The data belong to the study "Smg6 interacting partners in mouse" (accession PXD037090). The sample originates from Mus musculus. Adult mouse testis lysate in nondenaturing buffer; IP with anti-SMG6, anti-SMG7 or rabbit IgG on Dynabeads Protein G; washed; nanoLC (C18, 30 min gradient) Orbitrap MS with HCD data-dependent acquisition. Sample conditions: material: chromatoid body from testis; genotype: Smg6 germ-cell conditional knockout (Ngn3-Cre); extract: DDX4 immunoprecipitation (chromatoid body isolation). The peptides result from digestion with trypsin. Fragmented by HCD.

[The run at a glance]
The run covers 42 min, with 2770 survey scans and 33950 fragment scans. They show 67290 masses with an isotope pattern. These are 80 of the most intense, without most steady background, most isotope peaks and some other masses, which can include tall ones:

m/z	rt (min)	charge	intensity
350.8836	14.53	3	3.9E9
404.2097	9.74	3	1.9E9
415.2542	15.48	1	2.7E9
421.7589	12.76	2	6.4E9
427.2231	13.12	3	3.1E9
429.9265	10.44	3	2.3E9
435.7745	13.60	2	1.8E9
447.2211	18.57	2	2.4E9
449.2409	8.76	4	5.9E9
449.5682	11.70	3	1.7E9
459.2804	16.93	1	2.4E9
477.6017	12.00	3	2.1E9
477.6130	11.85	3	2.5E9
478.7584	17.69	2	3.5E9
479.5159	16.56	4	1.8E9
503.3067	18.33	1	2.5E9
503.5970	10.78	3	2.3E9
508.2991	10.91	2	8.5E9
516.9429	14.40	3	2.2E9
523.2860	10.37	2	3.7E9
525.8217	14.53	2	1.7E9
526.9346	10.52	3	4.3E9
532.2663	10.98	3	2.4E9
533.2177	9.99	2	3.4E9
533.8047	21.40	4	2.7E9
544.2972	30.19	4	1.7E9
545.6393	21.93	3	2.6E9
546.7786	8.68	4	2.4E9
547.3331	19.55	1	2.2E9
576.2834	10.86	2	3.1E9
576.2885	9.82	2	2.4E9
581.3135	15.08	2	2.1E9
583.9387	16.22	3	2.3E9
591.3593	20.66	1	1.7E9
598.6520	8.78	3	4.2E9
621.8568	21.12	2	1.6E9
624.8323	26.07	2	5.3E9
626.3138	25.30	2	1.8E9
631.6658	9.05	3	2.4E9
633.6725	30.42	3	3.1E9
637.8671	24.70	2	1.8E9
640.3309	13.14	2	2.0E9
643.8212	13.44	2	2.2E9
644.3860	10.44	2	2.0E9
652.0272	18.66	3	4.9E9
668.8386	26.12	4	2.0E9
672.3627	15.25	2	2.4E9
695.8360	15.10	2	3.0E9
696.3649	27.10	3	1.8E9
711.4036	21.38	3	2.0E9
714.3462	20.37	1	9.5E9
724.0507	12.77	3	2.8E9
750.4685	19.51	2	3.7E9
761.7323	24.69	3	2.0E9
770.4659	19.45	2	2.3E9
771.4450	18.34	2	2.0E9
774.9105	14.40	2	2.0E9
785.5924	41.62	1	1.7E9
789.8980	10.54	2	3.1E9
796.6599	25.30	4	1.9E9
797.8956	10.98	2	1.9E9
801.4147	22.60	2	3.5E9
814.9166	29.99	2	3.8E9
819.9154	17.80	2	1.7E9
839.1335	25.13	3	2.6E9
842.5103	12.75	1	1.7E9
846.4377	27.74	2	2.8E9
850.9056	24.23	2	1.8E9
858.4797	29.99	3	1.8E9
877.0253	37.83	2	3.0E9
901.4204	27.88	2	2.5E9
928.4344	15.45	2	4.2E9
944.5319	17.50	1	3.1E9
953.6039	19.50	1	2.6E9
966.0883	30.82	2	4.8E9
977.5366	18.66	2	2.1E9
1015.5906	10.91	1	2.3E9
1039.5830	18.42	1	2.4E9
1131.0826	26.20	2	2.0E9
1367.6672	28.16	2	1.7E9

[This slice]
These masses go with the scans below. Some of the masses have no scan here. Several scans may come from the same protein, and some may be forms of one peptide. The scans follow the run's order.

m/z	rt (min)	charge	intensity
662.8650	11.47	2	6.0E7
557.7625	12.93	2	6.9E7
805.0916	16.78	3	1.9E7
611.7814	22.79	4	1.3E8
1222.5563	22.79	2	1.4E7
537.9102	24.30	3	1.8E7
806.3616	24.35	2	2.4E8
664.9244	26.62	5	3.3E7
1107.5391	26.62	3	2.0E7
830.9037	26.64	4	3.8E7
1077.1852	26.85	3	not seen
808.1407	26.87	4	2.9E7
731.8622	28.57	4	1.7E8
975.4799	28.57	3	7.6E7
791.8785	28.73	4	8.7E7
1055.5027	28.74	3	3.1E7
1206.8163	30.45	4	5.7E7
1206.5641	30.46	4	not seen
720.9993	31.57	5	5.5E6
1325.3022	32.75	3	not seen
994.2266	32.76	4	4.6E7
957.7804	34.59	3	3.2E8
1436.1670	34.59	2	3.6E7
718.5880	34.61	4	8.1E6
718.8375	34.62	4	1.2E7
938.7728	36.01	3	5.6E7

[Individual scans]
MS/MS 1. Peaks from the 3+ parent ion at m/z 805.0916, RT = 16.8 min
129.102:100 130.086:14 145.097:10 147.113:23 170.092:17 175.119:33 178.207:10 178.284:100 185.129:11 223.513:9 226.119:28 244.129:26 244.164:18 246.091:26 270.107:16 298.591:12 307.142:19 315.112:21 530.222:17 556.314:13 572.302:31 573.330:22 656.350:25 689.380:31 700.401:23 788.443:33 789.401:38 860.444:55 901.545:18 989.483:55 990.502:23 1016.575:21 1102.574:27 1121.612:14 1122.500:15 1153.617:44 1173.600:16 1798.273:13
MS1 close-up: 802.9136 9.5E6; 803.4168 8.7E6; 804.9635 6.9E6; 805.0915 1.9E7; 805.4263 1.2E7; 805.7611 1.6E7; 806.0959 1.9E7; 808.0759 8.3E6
Peak labels: 147.113 -> y1 +K | 573.330 -> y5 | 789.401 -> y7 +TD | 860.444 -> y8 +A | 989.483 -> y9 +E | 1102.574 -> y10 +L | 1173.600 -> y11 +A | 572.302 -> b6 | 700.401 -> b7 +K | 656.350 -> b14^2+ | 129.102 -> y1-H2O | 130.086 -> y1-NH3 | 556.314 -> y5-NH3 | 1121.612 -> b12-H2O | 270.107 -> internal GPD
Candidate: GADKTVKGPDGLTALEATDNQAIK, 90%

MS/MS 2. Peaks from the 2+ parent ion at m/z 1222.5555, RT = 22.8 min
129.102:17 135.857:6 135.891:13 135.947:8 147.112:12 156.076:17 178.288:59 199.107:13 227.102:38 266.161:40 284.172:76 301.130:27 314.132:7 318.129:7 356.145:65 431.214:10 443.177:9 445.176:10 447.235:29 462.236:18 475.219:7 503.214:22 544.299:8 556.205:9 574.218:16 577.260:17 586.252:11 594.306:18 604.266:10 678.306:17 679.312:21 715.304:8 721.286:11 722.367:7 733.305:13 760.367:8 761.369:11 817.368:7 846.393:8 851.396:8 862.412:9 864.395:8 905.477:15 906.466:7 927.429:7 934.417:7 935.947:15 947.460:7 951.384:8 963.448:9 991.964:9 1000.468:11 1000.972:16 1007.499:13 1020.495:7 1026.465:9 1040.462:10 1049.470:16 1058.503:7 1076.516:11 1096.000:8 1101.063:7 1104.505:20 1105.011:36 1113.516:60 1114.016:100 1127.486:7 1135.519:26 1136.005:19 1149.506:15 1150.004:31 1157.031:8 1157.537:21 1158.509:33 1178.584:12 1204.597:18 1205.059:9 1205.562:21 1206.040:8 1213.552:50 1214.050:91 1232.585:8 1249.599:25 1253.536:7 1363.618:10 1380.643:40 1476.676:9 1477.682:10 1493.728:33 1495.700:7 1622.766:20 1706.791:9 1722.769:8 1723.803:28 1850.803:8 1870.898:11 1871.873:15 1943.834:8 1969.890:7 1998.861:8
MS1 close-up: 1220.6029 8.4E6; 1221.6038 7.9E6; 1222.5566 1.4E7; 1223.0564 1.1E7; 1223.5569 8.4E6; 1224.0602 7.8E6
Peak labels: 147.112 -> y1 +K | 284.172 -> y2 +H | 447.235 -> y3 +Y | 594.306 -> y4 +F | 722.367 -> y5 +Q | 851.396 -> y6 +E | 1007.499 -> y7 +R | 1249.599 -> y9 +NQ | 1380.643 -> y10 +M | 1493.728 -> y11 +I | 1622.766 -> y12 +E | 1723.803 -> y13 +T | 862.412 -> y13^2+ | 1870.898 -> y14 +F | 935.947 -> y14^2+ | 1000.468 -> y15^2+ +E | 1113.516 -> y17^2+ +PE | 1157.031 -> y18^2+ +S | 445.176 -> b4 | 574.218 -> b5 +E | 721.286 -> b6 +F | 951.384 -> b8 +TE | 1722.769 -> b14 | 1850.803 -> b15 +Q | 1149.506 -> b18^2+ +FYH | 129.102 -> y1-H2O | 266.161 -> y2-H2O | 1232.585 -> y9-NH3 | 1363.618 -> y10-NH3 | 1476.676 -> y11-NH3 | 1706.791 -> y13-NH3 | 927.429 -> y14-NH3^2+ | 991.964 -> y15-NH3^2+ | 1104.505 -> y17-H2O^2+ | 1105.011 -> y17-NH3^2+ | 556.205 -> b5-H2O | 1213.552 -> parent-H2O^2+ | 1214.050 -> parent-NH3^2+ | 199.107 -> internal PE-CO | 227.102 -> internal PE | 301.130 -> internal YH | 314.132 -> internal SPE | 356.145 -> internal PEE | 443.177 -> internal SPEE | 475.219 -> internal TEIM | 503.214 -> internal PEEF | 733.305 -> internal PEEFTE | 1000.972 -> y15^2+ 13C | 1114.016 -> y17^2+ 13C | 1150.004 -> b18^2+ 13C | 1477.682 -> y11-NH3 13C
Candidate: MSPEEFTEIMNQREQFYHK, 99%

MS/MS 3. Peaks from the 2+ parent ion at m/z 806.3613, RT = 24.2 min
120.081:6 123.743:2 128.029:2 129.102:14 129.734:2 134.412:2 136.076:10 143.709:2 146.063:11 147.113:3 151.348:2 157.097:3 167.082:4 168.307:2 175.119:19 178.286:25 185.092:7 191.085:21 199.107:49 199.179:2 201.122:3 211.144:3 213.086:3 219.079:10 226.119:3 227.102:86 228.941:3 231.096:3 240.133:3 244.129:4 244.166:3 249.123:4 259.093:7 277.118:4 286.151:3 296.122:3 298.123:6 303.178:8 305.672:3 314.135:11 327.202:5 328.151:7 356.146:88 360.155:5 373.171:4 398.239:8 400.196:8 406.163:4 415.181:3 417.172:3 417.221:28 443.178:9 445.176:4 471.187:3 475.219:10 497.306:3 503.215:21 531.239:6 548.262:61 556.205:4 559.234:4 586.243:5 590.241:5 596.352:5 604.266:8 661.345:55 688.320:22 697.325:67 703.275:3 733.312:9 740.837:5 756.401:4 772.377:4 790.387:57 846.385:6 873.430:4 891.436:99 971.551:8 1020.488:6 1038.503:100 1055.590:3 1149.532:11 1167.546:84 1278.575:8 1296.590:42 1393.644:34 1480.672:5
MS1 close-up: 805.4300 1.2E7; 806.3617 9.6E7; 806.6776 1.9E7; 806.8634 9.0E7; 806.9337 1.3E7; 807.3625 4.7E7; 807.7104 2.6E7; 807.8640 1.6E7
Against scan 2, the neutral mass is about 832.39 Da lighter. Recurring here: that scan's b4. Moved by the same mass: scan 2's y9 to 417.221 (y3 here), y10 to 548.262 (y4 here), y11 to 661.345 (y5 here), y12 to 790.387 (y6 here), y14 to 1038.503 (y8 here).
Peak labels: 175.119 -> y1 +R | 303.178 -> y2 +Q | 417.221 -> y3 +N | 548.262 -> y4 +M | 661.345 -> y5 +I | 790.387 -> y6 +E | 891.436 -> y7 +T | 1038.503 -> y8 +F | 1167.546 -> y9 +E | 1296.590 -> y10 +E | 1393.644 -> y11 +P | 697.325 -> y11^2+ | 1480.672 -> y12 +S | 740.837 -> y12^2+ | 219.079 -> b2 +MS | 445.176 -> b4 +PE | 286.151 -> y2-NH3 | 400.196 -> y3-NH3 | 531.239 -> y4-NH3 | 772.377 -> y6-H2O | 873.430 -> y7-H2O | 1020.488 -> y8-H2O | 1149.532 -> y9-H2O | 1278.575 -> y10-H2O | 688.320 -> y11-H2O^2+ | 298.123 -> b3-H2O | 556.205 -> b5-H2O | 703.275 -> b6-H2O | 191.085 -> a2 | 157.097 -> internal SP-CO | 167.082 -> internal SP-H2O | 185.092 -> internal SP | 199.107 -> internal PE-CO | 213.086 -> internal TE-H2O | 227.102 -> internal PE | 231.096 -> internal TE | 249.123 -> internal FT | 259.093 -> internal EE | 277.118 -> internal EF | 296.122 -> internal SPE-H2O | 314.135 -> internal SPE | 356.146 -> internal PEE | 406.163 -> internal EEF | 443.178 -> internal SPEE | 475.219 -> internal TEIM | 503.215 -> internal PEEF | 604.266 -> internal PEEFT | 120.081 -> imm(F)
Candidate: MSPEEFTEIMNQR, 99%

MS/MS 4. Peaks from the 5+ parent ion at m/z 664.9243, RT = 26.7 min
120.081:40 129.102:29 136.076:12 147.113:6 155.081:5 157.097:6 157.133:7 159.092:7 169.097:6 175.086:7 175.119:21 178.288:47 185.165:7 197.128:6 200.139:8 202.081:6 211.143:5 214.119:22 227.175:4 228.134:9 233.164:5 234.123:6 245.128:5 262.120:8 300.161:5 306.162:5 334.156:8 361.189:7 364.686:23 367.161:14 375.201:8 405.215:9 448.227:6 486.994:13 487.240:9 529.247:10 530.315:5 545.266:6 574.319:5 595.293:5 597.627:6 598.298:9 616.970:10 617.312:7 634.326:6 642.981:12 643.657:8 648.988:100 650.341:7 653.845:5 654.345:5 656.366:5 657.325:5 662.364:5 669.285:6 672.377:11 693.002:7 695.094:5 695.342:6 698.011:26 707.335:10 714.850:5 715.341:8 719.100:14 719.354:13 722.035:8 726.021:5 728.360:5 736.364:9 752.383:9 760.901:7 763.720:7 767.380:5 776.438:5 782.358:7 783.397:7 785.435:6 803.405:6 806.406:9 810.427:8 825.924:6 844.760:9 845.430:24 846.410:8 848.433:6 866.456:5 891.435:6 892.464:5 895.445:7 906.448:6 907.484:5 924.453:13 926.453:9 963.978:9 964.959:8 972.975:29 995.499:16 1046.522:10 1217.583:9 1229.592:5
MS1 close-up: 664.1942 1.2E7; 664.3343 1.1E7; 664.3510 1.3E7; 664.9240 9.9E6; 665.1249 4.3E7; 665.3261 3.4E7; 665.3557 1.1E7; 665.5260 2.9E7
Peak labels: 175.119 -> y1 +R | 300.161 -> y4^2+ +MHR | 728.360 -> y5 +E | 364.686 -> y5^2+ | 752.383 -> y11^2+ | 845.430 -> y12^2+ +W | 597.627 -> y13^3+ +T | 924.453 -> y14^2+ +G | 972.975 -> y15^2+ +P | 648.988 -> y15^3+ | 1046.522 -> y16^2+ +F | 698.011 -> y16^3+ | 214.119 -> b2 +VN | 361.189 -> b3 +F | 448.227 -> b4 +S | 545.266 -> b5 +P | 1229.592 -> b12 | 963.978 -> y15-H2O^2+ | 367.161 -> internal PPGD | 375.201 -> internal NLF | 120.081 -> imm(F) | 136.076 -> imm(Y) | 159.092 -> imm(W)
Candidate: VNFSPPGDTSNLFPGTWYLERVDEMHRR, 90%

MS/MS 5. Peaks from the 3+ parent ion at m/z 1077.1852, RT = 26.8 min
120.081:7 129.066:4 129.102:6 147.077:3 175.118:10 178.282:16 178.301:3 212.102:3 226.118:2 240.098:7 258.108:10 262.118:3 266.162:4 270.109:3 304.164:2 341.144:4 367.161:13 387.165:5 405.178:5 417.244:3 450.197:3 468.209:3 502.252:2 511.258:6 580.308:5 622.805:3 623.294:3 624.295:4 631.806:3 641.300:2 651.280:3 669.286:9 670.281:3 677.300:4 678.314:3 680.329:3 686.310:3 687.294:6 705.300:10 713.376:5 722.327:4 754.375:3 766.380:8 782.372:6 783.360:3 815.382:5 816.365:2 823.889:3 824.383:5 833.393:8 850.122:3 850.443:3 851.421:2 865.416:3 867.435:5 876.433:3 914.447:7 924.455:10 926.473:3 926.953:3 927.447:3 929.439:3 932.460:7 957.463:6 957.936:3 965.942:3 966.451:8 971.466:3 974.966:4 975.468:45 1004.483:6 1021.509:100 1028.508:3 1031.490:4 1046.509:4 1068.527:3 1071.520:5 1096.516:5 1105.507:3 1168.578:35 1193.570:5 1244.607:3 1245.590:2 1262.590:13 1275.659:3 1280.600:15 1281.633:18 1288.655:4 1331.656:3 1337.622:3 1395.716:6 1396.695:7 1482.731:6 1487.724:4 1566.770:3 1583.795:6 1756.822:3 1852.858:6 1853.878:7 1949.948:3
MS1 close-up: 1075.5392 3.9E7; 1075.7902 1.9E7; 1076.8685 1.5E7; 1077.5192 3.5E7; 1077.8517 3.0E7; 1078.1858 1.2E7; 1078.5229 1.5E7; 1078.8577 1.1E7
Peak labels: 175.118 -> y1 +R | 304.164 -> y2 +E | 417.244 -> y3 +L | 580.308 -> y4 +Y | 766.380 -> y5 +W | 867.435 -> y6 +T | 924.455 -> y7 +G | 1021.509 -> y8 +P | 511.258 -> y8^2+ | 1168.578 -> y9 +F | 1395.716 -> y11 +NL | 1482.731 -> y12 +S | 1583.795 -> y13 +T | 1852.858 -> y16 +PGD | 926.953 -> y16^2+ | 1949.948 -> y17 +P | 975.468 -> y17^2+ | 1331.656 -> y23^2+ | 258.108 -> b2 +EQ | 405.178 -> b3 +F | 705.300 -> b5 +YH | 833.393 -> b6 +K | 932.460 -> b7 +V | 1046.509 -> b8 +N | 1193.570 -> b9 +F | 1280.600 -> b10 +S | 823.889 -> b14^2+ | 1031.490 -> b18^2+ | 1004.483 -> y8-NH3 | 502.252 -> y8-H2O^2+ | 1566.770 -> y13-NH3 | 966.451 -> y17-H2O^2+ | 240.098 -> b2-H2O | 387.165 -> b3-H2O | 687.294 -> b5-H2O | 815.382 -> b6-H2O | 816.365 -> b6-NH3 | 914.447 -> b7-H2O | 1028.508 -> b8-H2O | 1262.590 -> b10-H2O | 631.806 -> b10-H2O^2+ | 680.329 -> b11-H2O^2+ | 865.416 -> b15-H2O^2+ | 965.942 -> b17-H2O^2+ | 1096.516 -> b19-NH3^2+ | 677.300 -> a5 | 1071.520 -> parent-NH3^3+ | 262.118 -> internal NF | 266.162 -> internal HK | 270.109 -> internal PGD | 367.161 -> internal PPGD | 468.209 -> internal PPGDT | 120.081 -> imm(F) | 927.447 -> y16^2+ 13C
Candidate: EQFYHKVNFSPPGDTSNLFPGTWYLER, 99%

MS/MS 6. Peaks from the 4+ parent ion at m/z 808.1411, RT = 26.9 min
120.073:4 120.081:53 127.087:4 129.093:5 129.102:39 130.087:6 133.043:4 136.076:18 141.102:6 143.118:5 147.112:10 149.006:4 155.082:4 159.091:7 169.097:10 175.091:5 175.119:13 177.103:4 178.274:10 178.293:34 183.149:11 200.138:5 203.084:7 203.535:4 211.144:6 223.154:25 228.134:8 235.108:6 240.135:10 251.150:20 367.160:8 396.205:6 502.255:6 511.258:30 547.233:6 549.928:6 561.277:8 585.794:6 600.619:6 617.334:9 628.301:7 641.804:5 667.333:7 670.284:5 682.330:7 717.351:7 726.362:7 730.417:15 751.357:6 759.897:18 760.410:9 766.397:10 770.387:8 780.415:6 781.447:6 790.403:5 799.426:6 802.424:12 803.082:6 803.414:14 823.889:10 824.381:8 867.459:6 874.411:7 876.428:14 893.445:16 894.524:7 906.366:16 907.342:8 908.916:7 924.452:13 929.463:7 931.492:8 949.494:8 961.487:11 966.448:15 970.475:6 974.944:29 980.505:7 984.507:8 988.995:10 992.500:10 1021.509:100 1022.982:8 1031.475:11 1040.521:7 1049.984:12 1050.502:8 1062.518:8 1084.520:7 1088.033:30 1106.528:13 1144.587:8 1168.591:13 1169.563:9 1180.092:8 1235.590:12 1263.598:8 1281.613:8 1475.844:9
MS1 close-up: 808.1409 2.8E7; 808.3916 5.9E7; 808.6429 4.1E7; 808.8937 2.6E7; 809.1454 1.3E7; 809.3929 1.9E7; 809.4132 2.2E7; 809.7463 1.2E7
Same neutral mass as scan 5, in a different charge state and at about the same time. The peaks in common include that scan's b14^2+, b18^2+, y1, y5, y7, y8, y8^2+ and y9.
Peak labels: 175.119 -> y1 +R | 766.397 -> y5 | 924.452 -> y7 +GT | 1021.509 -> y8 +P | 511.258 -> y8^2+ | 1168.591 -> y9 +F | 823.889 -> b14^2+ | 874.411 -> b15^2+ +T | 974.944 -> b17^2+ +SN | 1031.475 -> b18^2+ +L | 502.255 -> y8-H2O^2+ | 1263.598 -> b10-NH3 | 908.916 -> b16-H2O^2+ | 966.448 -> b17-NH3^2+ | 1022.982 -> b18-NH3^2+ | 367.160 -> internal PPGD | 120.081 -> imm(F) | 136.076 -> imm(Y) | 159.091 -> imm(W)
Candidate: EQFYHKVNFSPPGDTSNLFPGTWYLER, 90%

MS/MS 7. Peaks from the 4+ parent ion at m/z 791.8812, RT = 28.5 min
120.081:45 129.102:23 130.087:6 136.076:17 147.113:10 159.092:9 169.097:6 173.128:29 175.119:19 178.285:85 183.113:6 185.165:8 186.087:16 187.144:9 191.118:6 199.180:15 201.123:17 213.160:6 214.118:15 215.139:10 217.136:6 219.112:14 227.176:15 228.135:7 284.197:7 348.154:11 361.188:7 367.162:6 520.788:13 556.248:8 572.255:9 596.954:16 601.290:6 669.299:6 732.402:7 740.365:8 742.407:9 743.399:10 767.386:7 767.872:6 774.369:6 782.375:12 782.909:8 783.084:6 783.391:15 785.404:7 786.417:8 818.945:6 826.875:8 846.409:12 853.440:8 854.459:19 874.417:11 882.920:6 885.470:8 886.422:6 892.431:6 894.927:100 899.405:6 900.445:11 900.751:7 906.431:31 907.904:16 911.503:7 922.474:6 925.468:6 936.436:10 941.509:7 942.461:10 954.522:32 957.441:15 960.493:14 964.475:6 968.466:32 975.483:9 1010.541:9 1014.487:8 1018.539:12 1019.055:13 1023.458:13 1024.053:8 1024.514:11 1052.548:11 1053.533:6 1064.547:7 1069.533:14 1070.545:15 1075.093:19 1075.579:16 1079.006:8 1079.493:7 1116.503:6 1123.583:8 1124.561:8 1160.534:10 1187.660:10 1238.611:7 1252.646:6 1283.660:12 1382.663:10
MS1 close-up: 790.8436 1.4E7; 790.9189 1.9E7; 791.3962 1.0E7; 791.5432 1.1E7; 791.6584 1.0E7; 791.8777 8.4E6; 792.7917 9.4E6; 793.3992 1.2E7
Compared with scan 4, the neutral mass is about 156.09 Da lighter. The peaks in common include that scan's b2, b3 and y1. Moved by the same mass, divided by the ion's charge: scan 4's y14^2+ to 846.409 (y13^2+ here), y15^2+ to 894.927 (y14^2+ here), y15^3+ to 596.954 (y14^3+ here), y16^2+ to 968.466 (y15^2+ here).
Peak labels: 175.119 -> y1 +R | 572.255 -> y4 +EMH | 942.461 -> y7 +RVD | 846.409 -> y13^2+ | 894.927 -> y14^2+ +P | 596.954 -> y14^3+ | 968.466 -> y15^2+ +F | 906.431 -> y23^3+ | 214.118 -> b2 +VN | 361.188 -> b3 +F | 1116.503 -> b11 | 886.422 -> y14-NH3^2+ | 367.162 -> internal PPGD | 120.081 -> imm(F) | 136.076 -> imm(Y) | 159.092 -> imm(W)
Candidate: VNFSPPGDTSNLFPGTWYLERVDEMHR, 90%

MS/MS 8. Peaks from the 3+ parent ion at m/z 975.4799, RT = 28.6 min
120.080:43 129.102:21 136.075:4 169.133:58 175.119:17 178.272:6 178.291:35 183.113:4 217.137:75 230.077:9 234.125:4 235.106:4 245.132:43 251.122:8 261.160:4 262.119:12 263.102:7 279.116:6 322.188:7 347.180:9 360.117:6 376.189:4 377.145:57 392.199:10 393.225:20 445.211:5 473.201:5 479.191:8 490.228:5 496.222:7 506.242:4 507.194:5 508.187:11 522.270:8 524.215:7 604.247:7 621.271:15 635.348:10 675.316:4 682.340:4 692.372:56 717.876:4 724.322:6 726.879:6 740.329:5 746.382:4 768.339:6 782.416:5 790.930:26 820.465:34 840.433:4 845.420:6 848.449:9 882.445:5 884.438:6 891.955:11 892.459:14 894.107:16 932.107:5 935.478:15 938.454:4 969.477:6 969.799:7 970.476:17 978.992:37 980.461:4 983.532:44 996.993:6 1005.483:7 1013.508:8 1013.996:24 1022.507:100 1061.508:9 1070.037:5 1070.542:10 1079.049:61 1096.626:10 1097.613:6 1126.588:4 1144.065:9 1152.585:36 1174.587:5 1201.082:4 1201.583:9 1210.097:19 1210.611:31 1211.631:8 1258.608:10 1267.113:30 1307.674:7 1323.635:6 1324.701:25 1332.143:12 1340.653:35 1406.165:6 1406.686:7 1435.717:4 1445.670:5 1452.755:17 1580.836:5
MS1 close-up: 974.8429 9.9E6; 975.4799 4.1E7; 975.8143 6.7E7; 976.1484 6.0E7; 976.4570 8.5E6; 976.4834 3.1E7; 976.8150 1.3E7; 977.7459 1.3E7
Peak labels: 175.119 -> y1 +R | 322.188 -> y2 +F | 393.225 -> y3 +A | 522.270 -> y4 +E | 635.348 -> y5 +L | 692.372 -> y6 +G | 820.465 -> y7 +K | 983.532 -> y8 +Y | 1096.626 -> y9 +L | 1324.701 -> y11 +NN | 1452.755 -> y12 +Q | 726.879 -> y12^2+ | 1580.836 -> y13 +K | 790.930 -> y13^2+ | 848.449 -> y14^2+ +D | 891.955 -> y15^2+ +S | 935.478 -> y16^2+ +S | 978.992 -> y17^2+ +S | 1022.507 -> y18^2+ +S | 1079.049 -> y19^2+ +L | 1152.585 -> y20^2+ +F | 1210.097 -> y21^2+ +D | 1267.113 -> y22^2+ +N | 1340.653 -> y23^2+ +F | 894.107 -> y23^3+ | 1406.165 -> y24^2+ +M | 245.132 -> b2 +LM | 392.199 -> b3 +F | 506.242 -> b4 +N | 621.271 -> b5 +D | 768.339 -> b6 +F | 1307.674 -> y11-NH3 | 1435.717 -> y12-NH3 | 717.876 -> y12-H2O^2+ | 782.416 -> y13-NH3^2+ | 970.476 -> y17-NH3^2+ | 1013.508 -> y18-H2O^2+ | 1013.996 -> y18-NH3^2+ | 1070.037 -> y19-H2O^2+ | 1070.542 -> y19-NH3^2+ | 1144.065 -> y20-NH3^2+ | 1201.082 -> y21-H2O^2+ | 1201.583 -> y21-NH3^2+ | 1258.608 -> y22-NH3^2+ | 1332.143 -> y23-NH3^2+ | 604.247 -> b5-NH3 | 217.137 -> a2 | 969.477 -> parent-H2O^3+ | 969.799 -> parent-NH3^3+ | 230.077 -> internal ND | 234.125 -> internal FN-CO | 235.106 -> internal DF-CO | 251.122 -> internal MF-CO | 261.160 -> internal FL | 262.119 -> internal FN | 263.102 -> internal DF | 279.116 -> internal MF | 376.189 -> internal DFL | 377.145 -> internal FND | 490.228 -> internal NDFL | 508.187 -> internal MFND | 524.215 -> internal FNDF | 120.080 -> imm(F) | 136.075 -> imm(Y) | 892.459 -> y15^2+ 13C
Candidate: LMFNDFLSSSSDKQNNLYKGLEAFR, 99%

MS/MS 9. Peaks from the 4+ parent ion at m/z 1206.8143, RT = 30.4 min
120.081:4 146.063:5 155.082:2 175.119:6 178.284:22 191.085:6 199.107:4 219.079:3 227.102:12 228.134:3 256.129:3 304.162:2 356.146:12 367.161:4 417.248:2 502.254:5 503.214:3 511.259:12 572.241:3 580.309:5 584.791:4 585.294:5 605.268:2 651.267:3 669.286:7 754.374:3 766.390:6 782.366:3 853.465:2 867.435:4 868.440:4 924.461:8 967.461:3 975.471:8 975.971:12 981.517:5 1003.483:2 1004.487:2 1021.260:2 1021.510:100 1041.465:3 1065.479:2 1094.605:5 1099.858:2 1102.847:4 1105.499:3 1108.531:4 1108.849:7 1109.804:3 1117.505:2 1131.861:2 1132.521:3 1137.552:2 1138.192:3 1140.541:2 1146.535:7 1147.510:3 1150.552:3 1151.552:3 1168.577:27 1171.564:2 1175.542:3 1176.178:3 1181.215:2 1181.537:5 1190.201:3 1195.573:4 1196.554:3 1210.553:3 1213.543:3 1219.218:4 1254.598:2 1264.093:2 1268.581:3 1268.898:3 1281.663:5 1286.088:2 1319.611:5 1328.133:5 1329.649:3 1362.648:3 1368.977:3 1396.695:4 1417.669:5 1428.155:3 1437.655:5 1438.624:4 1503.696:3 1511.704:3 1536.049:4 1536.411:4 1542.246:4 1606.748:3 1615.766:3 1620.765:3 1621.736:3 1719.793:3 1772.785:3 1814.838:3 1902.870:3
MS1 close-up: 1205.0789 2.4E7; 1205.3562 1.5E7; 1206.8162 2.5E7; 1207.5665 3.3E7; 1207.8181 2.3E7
Peak labels: 175.119 -> y1 +R | 304.162 -> y2 +E | 417.248 -> y3 +L | 580.309 -> y4 +Y | 766.390 -> y5 +W | 867.435 -> y6 +T | 924.461 -> y7 +G | 1021.510 -> y8 +P | 511.259 -> y8^2+ | 1168.577 -> y9 +F | 584.791 -> y9^2+ | 1281.663 -> y10 +L | 975.471 -> y17^2+ | 1615.766 -> y27^2+ | 219.079 -> b2 +MS | 1213.543 -> b19^2+ | 1437.655 -> b23^2+ | 1181.537 -> b30^3+ | 1219.218 -> b31^3+ +L | 1319.611 -> b34^3+ +FPG | 1004.487 -> y8-NH3 | 502.254 -> y8-H2O^2+ | 1150.552 -> y9-H2O | 1151.552 -> y9-NH3 | 1254.598 -> y22-H2O^2+ | 1542.246 -> y26-H2O^2+ | 1606.748 -> y27-H2O^2+ | 191.085 -> a2 | 155.082 -> internal PG | 199.107 -> internal PE-CO | 227.102 -> internal PE | 228.134 -> internal NL | 256.129 -> internal PGT | 356.146 -> internal PEE | 367.161 -> internal PPGD | 503.214 -> internal PEEF | 605.268 -> internal PGTWY | 120.081 -> imm(F) | 585.294 -> y9^2+ 13C | 868.440 -> y6 13C | 975.971 -> y17^2+ 13C
Candidate: MSPEEFTEIMNQREQFYHKVN(deam)FSPPGDTSNLFPGTWYLER with an M+1 precursor, 40%; or MSPEEFTEIMNQREQFYHKVNFSPPGDTSN(deam)LFPGTWYLER with an M+1 precursor, 30%; or MSPEEFTEIMNQREQFYHKVNFSPPGDTSNLFPGTWYLER with an M+2 precursor, 5%
The extra dalton could be deamidation or an isotope peak.

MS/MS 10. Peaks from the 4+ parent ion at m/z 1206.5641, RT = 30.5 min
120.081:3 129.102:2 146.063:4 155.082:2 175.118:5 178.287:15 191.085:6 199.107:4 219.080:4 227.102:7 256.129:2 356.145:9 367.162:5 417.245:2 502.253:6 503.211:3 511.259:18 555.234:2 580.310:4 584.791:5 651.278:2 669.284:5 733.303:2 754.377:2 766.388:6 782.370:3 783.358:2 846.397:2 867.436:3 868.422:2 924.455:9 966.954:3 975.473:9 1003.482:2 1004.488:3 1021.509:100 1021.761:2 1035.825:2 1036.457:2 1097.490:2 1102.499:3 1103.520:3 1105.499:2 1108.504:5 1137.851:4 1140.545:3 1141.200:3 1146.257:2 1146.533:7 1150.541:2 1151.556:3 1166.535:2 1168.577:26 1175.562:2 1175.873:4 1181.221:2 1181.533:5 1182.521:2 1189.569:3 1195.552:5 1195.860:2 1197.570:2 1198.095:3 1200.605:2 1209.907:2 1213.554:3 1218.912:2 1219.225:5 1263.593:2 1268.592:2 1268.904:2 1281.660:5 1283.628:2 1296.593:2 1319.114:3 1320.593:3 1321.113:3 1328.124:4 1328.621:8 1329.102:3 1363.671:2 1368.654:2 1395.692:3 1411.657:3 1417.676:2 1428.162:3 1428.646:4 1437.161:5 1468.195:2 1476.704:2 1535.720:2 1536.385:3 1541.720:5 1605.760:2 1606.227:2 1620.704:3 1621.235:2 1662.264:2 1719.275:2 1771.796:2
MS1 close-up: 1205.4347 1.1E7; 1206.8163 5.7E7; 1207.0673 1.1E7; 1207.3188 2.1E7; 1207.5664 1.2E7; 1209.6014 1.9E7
Peak labels: 175.118 -> y1 +R | 417.245 -> y3 +LE | 580.310 -> y4 +Y | 766.388 -> y5 +W | 867.436 -> y6 +T | 924.455 -> y7 +G | 1021.509 -> y8 +P | 511.259 -> y8^2+ | 1168.577 -> y9 +F | 584.791 -> y9^2+ | 1281.660 -> y10 +L | 1395.692 -> y11 +N | 975.473 -> y17^2+ | 1209.907 -> y30^3+ | 219.080 -> b2 +MS | 1213.554 -> b19^2+ | 1437.161 -> b23^2+ | 1004.488 -> y8-NH3 | 502.253 -> y8-H2O^2+ | 1151.556 -> y9-NH3 | 966.954 -> y17-NH3^2+ | 1140.545 -> y20-H2O^2+ | 1428.162 -> b23-H2O^2+ | 1428.646 -> b23-NH3^2+ | 191.085 -> a2 | 155.082 -> internal PG | 199.107 -> internal PE-CO | 227.102 -> internal PE | 256.129 -> internal PGT | 356.145 -> internal PEE | 367.162 -> internal PPGD | 503.211 -> internal PEEF | 733.303 -> internal PEEFTE | 120.081 -> imm(F)
Candidate: MSPEEFTEIMNQREQFYHKVNFSPPGDTSNLFPGTWYLER with an M+1 precursor, 50%; or MSPEEFTEIMNQREQFYHKVN(deam)FSPPGDTSNLFPGTWYLER, 15%; or MSPEEFTEIMN(deam)QREQFYHKVNFSPPGDTSNLFPGTWYLER, 10%

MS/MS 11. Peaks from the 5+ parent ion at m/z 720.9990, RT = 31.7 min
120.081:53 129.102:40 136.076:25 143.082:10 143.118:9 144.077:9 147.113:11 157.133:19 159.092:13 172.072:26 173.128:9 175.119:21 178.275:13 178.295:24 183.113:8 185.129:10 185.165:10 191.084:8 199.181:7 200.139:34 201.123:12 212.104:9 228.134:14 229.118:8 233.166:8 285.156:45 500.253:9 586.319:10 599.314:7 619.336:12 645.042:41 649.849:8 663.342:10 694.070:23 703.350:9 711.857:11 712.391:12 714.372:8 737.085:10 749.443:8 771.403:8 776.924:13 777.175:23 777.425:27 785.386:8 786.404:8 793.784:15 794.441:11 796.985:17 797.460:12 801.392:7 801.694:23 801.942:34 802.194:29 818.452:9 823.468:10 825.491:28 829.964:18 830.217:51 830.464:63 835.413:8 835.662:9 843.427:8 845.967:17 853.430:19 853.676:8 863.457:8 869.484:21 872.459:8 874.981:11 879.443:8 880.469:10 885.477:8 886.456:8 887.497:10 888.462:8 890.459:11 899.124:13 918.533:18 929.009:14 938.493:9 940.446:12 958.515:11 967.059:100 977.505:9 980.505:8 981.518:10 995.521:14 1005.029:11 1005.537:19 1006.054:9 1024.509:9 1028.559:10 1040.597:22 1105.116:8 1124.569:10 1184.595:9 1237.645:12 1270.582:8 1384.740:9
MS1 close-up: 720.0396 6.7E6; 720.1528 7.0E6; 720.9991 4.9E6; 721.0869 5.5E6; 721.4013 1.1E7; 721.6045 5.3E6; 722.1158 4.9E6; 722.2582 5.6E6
Peak labels: 175.119 -> y1 +R | 796.985 -> y14^2+ | 825.491 -> y15^2+ +G | 918.533 -> y16^2+ +W | 967.059 -> y17^2+ +P | 645.042 -> y17^3+ | 1040.597 -> y18^2+ +F | 694.070 -> y18^3+ | 1105.116 -> y19^2+ +E | 737.085 -> y19^3+ | 793.784 -> y21^3+ +GL | 172.072 -> b2 +NG | 285.156 -> b3 +L | 144.077 -> a2 | 120.081 -> imm(F) | 159.092 -> imm(W)
Candidate: NGLLVIRDDPEGLEFPWGPKPFREVIAGPLLR, 90%

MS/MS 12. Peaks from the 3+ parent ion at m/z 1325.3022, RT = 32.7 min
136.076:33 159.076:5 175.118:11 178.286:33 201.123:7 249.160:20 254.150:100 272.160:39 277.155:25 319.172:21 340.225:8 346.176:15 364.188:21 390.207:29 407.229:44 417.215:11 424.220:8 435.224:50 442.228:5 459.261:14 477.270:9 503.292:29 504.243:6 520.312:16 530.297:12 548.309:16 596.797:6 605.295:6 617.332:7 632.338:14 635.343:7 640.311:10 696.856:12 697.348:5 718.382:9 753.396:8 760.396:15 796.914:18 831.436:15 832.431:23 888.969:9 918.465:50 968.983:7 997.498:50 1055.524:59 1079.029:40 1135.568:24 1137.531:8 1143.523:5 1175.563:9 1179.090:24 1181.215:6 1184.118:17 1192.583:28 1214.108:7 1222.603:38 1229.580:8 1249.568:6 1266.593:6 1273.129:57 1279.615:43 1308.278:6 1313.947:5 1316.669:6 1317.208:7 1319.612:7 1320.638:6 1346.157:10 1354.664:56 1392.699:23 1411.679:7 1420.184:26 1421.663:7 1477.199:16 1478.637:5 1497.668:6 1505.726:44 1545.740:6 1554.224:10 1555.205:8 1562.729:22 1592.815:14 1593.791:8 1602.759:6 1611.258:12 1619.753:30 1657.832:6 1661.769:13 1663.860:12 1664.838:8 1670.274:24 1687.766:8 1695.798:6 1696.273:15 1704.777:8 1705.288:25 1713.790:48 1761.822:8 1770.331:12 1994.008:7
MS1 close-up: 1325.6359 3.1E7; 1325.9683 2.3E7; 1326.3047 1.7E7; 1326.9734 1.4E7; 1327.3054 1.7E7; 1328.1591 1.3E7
Peak labels: 175.118 -> y1 +R | 319.172 -> y3 +GS | 390.207 -> y4 +A | 503.292 -> y5 +L | 632.338 -> y6 +E | 760.396 -> y7 +Q | 831.436 -> y8 +A | 918.465 -> y9 +S | 1055.524 -> y10 +H | 1192.583 -> y11 +H | 596.797 -> y11^2+ | 1279.615 -> y12 +S | 640.311 -> y12^2+ | 1392.699 -> y13 +L | 696.856 -> y13^2+ | 753.396 -> y14^2+ +L | 1592.815 -> y15 +S | 796.914 -> y15^2+ | 1663.860 -> y16 +A | 832.431 -> y16^2+ | 888.969 -> y17^2+ +L | 968.983 -> y18^2+ +C(cam) | 1994.008 -> y19 +G | 997.498 -> y19^2+ | 1079.029 -> y20^2+ +Y | 1135.568 -> y21^2+ +L | 1179.090 -> y22^2+ +S | 1222.603 -> y23^2+ +S | 1273.129 -> y24^2+ +T | 1354.664 -> y25^2+ +Y | 1420.184 -> y26^2+ +M | 1477.199 -> y27^2+ +N | 1505.726 -> y28^2+ +G | 1562.729 -> y29^2+ +N | 1619.753 -> y30^2+ +N | 1670.274 -> y31^2+ +T | 1713.790 -> y32^2+ +S | 1770.331 -> y33^2+ +L | 159.076 -> b2 +AS | 272.160 -> b3 +L | 435.224 -> b4 +Y | 548.309 -> b5 +L | 635.343 -> b6 +S | 1266.593 -> b12 | 1704.777 -> b16 | 1175.563 -> y11-NH3 | 1214.108 -> y23-NH3^2+ | 1346.157 -> y25-NH3^2+ | 1411.679 -> y26-NH3^2+ | 1554.224 -> y29-NH3^2+ | 1611.258 -> y30-NH3^2+ | 1661.769 -> y31-NH3^2+ | 1705.288 -> y32-NH3^2+ | 1761.822 -> y33-NH3^2+ | 254.150 -> b3-H2O | 417.215 -> b4-H2O | 530.297 -> b5-H2O | 617.332 -> b6-H2O | 718.382 -> b7-H2O | 1249.568 -> b12-NH3 | 407.229 -> a4 | 520.312 -> a5 | 1319.612 -> parent-NH3^3+ | 201.123 -> internal SL | 249.160 -> internal LY-CO | 277.155 -> internal LY | 346.176 -> internal SLY-H2O | 364.188 -> internal SLY | 442.228 -> internal AQEL | 477.270 -> internal SLYL | 136.076 -> imm(Y)
Candidate: ASLYLSTNNGNMYTSSLYGC(cam)LASLLSHHSAQELAGSR, 99%

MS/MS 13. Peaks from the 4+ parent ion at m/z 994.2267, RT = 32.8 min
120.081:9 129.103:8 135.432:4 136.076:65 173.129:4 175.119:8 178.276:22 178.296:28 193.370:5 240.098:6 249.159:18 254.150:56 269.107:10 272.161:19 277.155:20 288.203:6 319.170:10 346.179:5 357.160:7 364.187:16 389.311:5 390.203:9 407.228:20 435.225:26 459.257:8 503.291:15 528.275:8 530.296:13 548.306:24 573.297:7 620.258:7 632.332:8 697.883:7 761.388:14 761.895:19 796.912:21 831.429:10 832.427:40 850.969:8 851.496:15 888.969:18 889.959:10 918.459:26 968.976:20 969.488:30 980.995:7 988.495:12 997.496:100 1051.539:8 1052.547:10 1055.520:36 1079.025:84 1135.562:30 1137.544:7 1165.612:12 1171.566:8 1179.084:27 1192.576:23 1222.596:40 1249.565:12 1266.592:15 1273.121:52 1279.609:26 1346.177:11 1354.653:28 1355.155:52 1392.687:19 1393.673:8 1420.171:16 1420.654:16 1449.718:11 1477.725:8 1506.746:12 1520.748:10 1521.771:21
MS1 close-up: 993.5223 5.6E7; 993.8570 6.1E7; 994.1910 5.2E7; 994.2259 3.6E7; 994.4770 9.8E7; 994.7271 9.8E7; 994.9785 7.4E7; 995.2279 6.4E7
Same neutral mass as scan 12, at another charge and at about the same time. Shared peaks include that scan's y19^2+, y20^2+, y21^2+, y22^2+, y23^2+, y24^2+, y25^2+ and y26^2+.
Peak labels: 175.119 -> y1 +R | 319.170 -> y3 +GS | 390.203 -> y4 +A | 503.291 -> y5 +L | 632.332 -> y6 +E | 831.429 -> y8 +AQ | 918.459 -> y9 +S | 1055.520 -> y10 +H | 1192.576 -> y11 +H | 1279.609 -> y12 +S | 1392.687 -> y13 +L | 796.912 -> y15^2+ +SL | 832.427 -> y16^2+ +A | 888.969 -> y17^2+ +L | 968.976 -> y18^2+ +C(cam) | 997.496 -> y19^2+ +G | 1079.025 -> y20^2+ +Y | 1135.562 -> y21^2+ +L | 1179.084 -> y22^2+ +S | 1222.596 -> y23^2+ +S | 1273.121 -> y24^2+ +T | 1354.653 -> y25^2+ +Y | 1420.171 -> y26^2+ +M | 272.161 -> b3 +ASL | 435.225 -> b4 +Y | 548.306 -> b5 +L | 988.495 -> y19-H2O^2+ | 254.150 -> b3-H2O | 530.296 -> b5-H2O | 407.228 -> a4 | 249.159 -> internal LY-CO | 277.155 -> internal LY | 364.187 -> internal SLY | 136.076 -> imm(Y) | 1355.155 -> y25^2+ 13C
Candidate: ASLYLSTNNGNMYTSSLYGC(cam)LASLLSHHSAQELAGSR, 99%

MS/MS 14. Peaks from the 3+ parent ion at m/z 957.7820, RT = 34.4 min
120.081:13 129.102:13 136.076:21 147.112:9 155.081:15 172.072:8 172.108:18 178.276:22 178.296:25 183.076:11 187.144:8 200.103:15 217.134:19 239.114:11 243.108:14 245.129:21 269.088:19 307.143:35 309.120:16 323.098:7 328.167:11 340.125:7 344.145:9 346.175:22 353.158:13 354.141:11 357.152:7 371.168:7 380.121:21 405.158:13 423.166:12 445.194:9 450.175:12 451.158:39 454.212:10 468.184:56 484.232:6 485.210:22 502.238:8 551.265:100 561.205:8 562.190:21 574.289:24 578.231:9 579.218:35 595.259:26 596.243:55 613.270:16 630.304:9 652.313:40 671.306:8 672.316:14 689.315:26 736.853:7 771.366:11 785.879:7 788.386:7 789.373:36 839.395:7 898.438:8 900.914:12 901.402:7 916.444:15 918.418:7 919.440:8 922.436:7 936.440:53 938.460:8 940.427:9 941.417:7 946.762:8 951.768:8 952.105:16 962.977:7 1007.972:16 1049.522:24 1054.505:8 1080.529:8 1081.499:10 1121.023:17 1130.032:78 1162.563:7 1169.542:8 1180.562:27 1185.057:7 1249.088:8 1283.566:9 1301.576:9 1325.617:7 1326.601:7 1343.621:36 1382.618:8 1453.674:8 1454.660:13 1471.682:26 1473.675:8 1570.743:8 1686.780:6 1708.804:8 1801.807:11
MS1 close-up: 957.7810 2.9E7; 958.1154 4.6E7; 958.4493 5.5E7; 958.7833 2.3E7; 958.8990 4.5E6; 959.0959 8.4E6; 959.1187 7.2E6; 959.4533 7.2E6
Peak labels: 147.112 -> y1 +K | 307.143 -> y2 +C(cam) | 454.212 -> y3 +F | 551.265 -> y4 +P | 652.313 -> y5 +T | 789.373 -> y6 +H | 936.440 -> y7 +F | 1049.522 -> y8 +I | 1180.562 -> y9 +M | 1343.621 -> y10 +Y | 672.316 -> y10^2+ | 1471.682 -> y11 +Q | 1570.743 -> y12 +V | 785.879 -> y12^2+ | 900.914 -> y14^2+ +DD | 1007.972 -> y16^2+ +TL | 1081.499 -> y17^2+ +F | 1130.032 -> y18^2+ +P | 200.103 -> b2 +QA | 371.168 -> b4 +GN | 485.210 -> b5 +N | 613.270 -> b6 +Q | 1301.576 -> b12 | 129.102 -> y1-H2O | 771.366 -> y6-H2O | 918.418 -> y7-H2O | 1162.563 -> y9-H2O | 1325.617 -> y10-H2O | 1326.601 -> y10-NH3 | 1453.674 -> y11-H2O | 1454.660 -> y11-NH3 | 1121.023 -> y18-H2O^2+ | 1185.057 -> y19-H2O^2+ | 183.076 -> b2-NH3 | 239.114 -> b3-H2O | 353.158 -> b4-H2O | 354.141 -> b4-NH3 | 468.184 -> b5-NH3 | 595.259 -> b6-H2O | 596.243 -> b6-NH3 | 940.427 -> b9-H2O | 941.417 -> b9-NH3 | 1054.505 -> b10-NH3 | 1283.566 -> b12-H2O | 1382.618 -> b13-H2O | 172.108 -> a2 | 951.768 -> parent-H2O^3+ | 952.105 -> parent-NH3^3+ | 172.072 -> internal GN | 217.134 -> internal PF-CO | 243.108 -> internal NQ | 245.129 -> internal PF | 328.167 -> internal PFT-H2O | 344.145 -> internal LDD | 346.175 -> internal PFT | 357.152 -> internal NNQ | 405.158 -> internal PFC(cam) | 445.194 -> internal TLDD | 574.289 -> internal PFTLD | 689.315 -> internal PFTLDD | 120.081 -> imm(F) | 136.076 -> imm(Y)
Candidate: QAGNNQPFTLDDVQYMIFHTPFC(cam)K, 99%

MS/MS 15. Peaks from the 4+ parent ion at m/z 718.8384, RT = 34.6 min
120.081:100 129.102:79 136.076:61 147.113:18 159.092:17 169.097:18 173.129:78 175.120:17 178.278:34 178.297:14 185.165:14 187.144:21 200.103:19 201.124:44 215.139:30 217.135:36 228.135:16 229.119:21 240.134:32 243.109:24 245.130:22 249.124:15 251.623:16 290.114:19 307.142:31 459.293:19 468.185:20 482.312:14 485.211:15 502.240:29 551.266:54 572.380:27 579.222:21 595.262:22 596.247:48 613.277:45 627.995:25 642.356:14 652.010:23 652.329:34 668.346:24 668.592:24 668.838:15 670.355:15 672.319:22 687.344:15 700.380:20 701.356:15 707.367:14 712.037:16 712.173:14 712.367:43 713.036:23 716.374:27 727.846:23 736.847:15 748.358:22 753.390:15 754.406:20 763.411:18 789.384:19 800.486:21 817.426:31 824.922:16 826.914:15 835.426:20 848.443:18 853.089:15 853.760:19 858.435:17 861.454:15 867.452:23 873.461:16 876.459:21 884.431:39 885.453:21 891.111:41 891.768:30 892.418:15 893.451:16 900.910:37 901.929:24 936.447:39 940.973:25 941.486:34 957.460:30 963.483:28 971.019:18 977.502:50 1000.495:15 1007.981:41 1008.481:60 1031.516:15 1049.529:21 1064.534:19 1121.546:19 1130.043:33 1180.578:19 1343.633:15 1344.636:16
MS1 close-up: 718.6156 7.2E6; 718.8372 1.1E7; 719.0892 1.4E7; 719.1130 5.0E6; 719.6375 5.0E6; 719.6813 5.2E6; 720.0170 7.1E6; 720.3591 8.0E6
Peak labels: 147.113 -> y1 +K | 307.142 -> y2 +C(cam) | 551.266 -> y4 +PF | 789.384 -> y6 +HT | 936.447 -> y7 +F | 1049.529 -> y8 +I | 1180.578 -> y9 +M | 1343.633 -> y10 +Y | 672.319 -> y10^2+ | 900.910 -> y14^2+ | 957.460 -> y15^2+ +L | 1007.981 -> y16^2+ +T | 1130.043 -> y18^2+ +PF | 200.103 -> b2 +QA | 485.211 -> b5 +GNN | 613.277 -> b6 +Q | 129.102 -> y1-H2O | 290.114 -> y2-NH3 | 1031.516 -> y8-H2O | 727.846 -> y11-NH3^2+ | 468.185 -> b5-NH3 | 595.262 -> b6-H2O | 596.247 -> b6-NH3 | 243.109 -> internal AGN | 120.081 -> imm(F) | 136.076 -> imm(Y) | 1008.481 -> y16^2+ 13C | 1344.636 -> y10 13C
Candidate: QAGNNQPFTLDDVQYMIFHTPFC(cam)K with an M+1 precursor, 99%

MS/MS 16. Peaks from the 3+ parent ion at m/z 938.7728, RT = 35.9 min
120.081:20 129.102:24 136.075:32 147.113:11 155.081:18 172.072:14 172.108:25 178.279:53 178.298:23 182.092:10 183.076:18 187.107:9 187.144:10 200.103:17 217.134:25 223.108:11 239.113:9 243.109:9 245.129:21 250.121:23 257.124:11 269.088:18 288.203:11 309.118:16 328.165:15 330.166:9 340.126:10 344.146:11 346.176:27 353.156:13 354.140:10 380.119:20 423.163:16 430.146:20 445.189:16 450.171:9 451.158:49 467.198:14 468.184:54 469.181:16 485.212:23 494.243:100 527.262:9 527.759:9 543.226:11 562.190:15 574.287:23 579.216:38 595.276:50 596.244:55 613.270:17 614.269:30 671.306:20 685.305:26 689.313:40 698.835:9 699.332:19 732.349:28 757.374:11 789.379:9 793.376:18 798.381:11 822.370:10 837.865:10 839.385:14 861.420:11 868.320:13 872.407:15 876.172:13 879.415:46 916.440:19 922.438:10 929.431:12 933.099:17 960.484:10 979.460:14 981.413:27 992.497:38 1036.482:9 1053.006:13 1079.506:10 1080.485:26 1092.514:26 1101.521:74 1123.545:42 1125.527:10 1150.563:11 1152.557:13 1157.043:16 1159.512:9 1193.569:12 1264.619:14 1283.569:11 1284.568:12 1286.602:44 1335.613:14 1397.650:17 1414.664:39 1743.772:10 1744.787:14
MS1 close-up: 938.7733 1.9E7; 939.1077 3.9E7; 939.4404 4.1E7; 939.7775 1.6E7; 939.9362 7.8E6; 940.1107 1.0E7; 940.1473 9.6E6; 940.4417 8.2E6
Against scan 14, the neutral mass is about 57.03 Da lighter. The peaks in common include scan 14's b2, b5, b6 and y1. Moved by the same mass: that scan's y2 to 250.121, y4 to 494.243, y6 to 732.349, y7 to 879.415, y8 to 992.497.
Peak labels: 147.113 -> y1 +K | 250.121 -> y2 +C | 494.243 -> y4 +PF | 732.349 -> y6 +HT | 879.415 -> y7 +F | 992.497 -> y8 +I | 1123.545 -> y9 +M | 1286.602 -> y10 +Y | 1414.664 -> y11 +Q | 757.374 -> y12^2+ +V | 1743.772 -> y14 +DD | 872.407 -> y14^2+ | 979.460 -> y16^2+ +TL | 1053.006 -> y17^2+ +F | 1101.521 -> y18^2+ +P | 200.103 -> b2 +QA | 257.124 -> b3 +G | 485.212 -> b5 +NN | 613.270 -> b6 +Q | 129.102 -> y1-H2O | 1397.650 -> y11-NH3 | 698.835 -> y11-H2O^2+ | 699.332 -> y11-NH3^2+ | 1092.514 -> y18-H2O^2+ | 1157.043 -> y19-NH3^2+ | 182.092 -> b2-H2O | 183.076 -> b2-NH3 | 239.113 -> b3-H2O | 353.156 -> b4-H2O | 354.140 -> b4-NH3 | 467.198 -> b5-H2O | 468.184 -> b5-NH3 | 596.244 -> b6-NH3 | 839.385 -> b8-H2O | 1283.569 -> b12-H2O | 172.108 -> a2 | 933.099 -> parent-NH3^3+ | 172.072 -> internal GN | 217.134 -> internal PF-CO | 243.109 -> internal NQ | 245.129 -> internal PF | 328.165 -> internal PFT-H2O | 330.166 -> internal TLD | 344.146 -> internal LDD | 346.176 -> internal PFT | 445.189 -> internal TLDD | 574.287 -> internal PFTLD | 689.313 -> internal PFTLDD | 120.081 -> imm(F) | 136.075 -> imm(Y) | 1284.568 -> b12-H2O 13C | 1744.787 -> y14 13C
Candidate: QAGNNQPFTLDDVQYMIFHTPFCK, 99%

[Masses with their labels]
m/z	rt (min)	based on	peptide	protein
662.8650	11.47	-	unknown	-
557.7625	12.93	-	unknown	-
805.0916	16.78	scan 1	GADKTVKGPDGLTALEATDNQAIK	Mtpn
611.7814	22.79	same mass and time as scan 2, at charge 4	MSPEEFTEIMNQREQFYHK	Hmgcs2
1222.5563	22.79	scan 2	MSPEEFTEIMNQREQFYHK	Hmgcs2
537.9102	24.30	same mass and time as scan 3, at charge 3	MSPEEFTEIMNQR	Hmgcs2
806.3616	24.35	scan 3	MSPEEFTEIMNQR	Hmgcs2
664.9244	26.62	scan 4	VNFSPPGDTSNLFPGTWYLERVDEMHRR	Hmgcs2
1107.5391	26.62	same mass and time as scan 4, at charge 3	VNFSPPGDTSNLFPGTWYLERVDEMHRR	Hmgcs2
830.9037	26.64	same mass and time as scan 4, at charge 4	VNFSPPGDTSNLFPGTWYLERVDEMHRR	Hmgcs2
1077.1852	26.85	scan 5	EQFYHKVNFSPPGDTSNLFPGTWYLER	Hmgcs2
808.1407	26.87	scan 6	EQFYHKVNFSPPGDTSNLFPGTWYLER	Hmgcs2
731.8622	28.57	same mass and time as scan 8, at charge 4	LMFNDFLSSSSDKQNNLYKGLEAFR	Hmgcs2
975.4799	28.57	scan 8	LMFNDFLSSSSDKQNNLYKGLEAFR	Hmgcs2
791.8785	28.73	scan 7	VNFSPPGDTSNLFPGTWYLERVDEMHR	Hmgcs2
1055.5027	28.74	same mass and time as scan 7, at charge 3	VNFSPPGDTSNLFPGTWYLERVDEMHR	Hmgcs2
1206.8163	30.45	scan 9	MSPEEFTEIMNQREQFYHKVN(deam)FSPPGDTSNLFPGTWYLER with an M+1 precursor (only a guess)	Hmgcs2, if the peptide is right
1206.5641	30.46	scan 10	MSPEEFTEIMNQREQFYHKVNFSPPGDTSNLFPGTWYLER with an M+1 precursor (uncertain)	Hmgcs2, if the peptide is right
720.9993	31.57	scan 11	NGLLVIRDDPEGLEFPWGPKPFREVIAGPLLR	Nxn
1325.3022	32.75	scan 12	ASLYLSTNNGNMYTSSLYGC(cam)LASLLSHHSAQELAGSR	Hmgcs2
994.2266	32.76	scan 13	ASLYLSTNNGNMYTSSLYGC(cam)LASLLSHHSAQELAGSR	Hmgcs2
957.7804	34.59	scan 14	QAGNNQPFTLDDVQYMIFHTPFC(cam)K	Hmgcs2
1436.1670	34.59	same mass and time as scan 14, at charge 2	QAGNNQPFTLDDVQYMIFHTPFC(cam)K	Hmgcs2
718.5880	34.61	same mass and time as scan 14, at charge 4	QAGNNQPFTLDDVQYMIFHTPFC(cam)K	Hmgcs2
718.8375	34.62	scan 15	QAGNNQPFTLDDVQYMIFHTPFC(cam)K with an M+1 precursor	Hmgcs2
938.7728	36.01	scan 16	QAGNNQPFTLDDVQYMIFHTPFCK	Hmgcs2

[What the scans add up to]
- Scans 2, 3, 4, 5, 6, 7, 8, 12, 13, 14, 15 and 16: 8 peptides of Hydroxymethylglutaryl-CoA synthase, mitochondrial (Hmgcs2, P54869). These scans cover residues 283-306, 315-339, 370-406 and 455-501 of its 508 residues. Scans 9 and 10 may belong here too.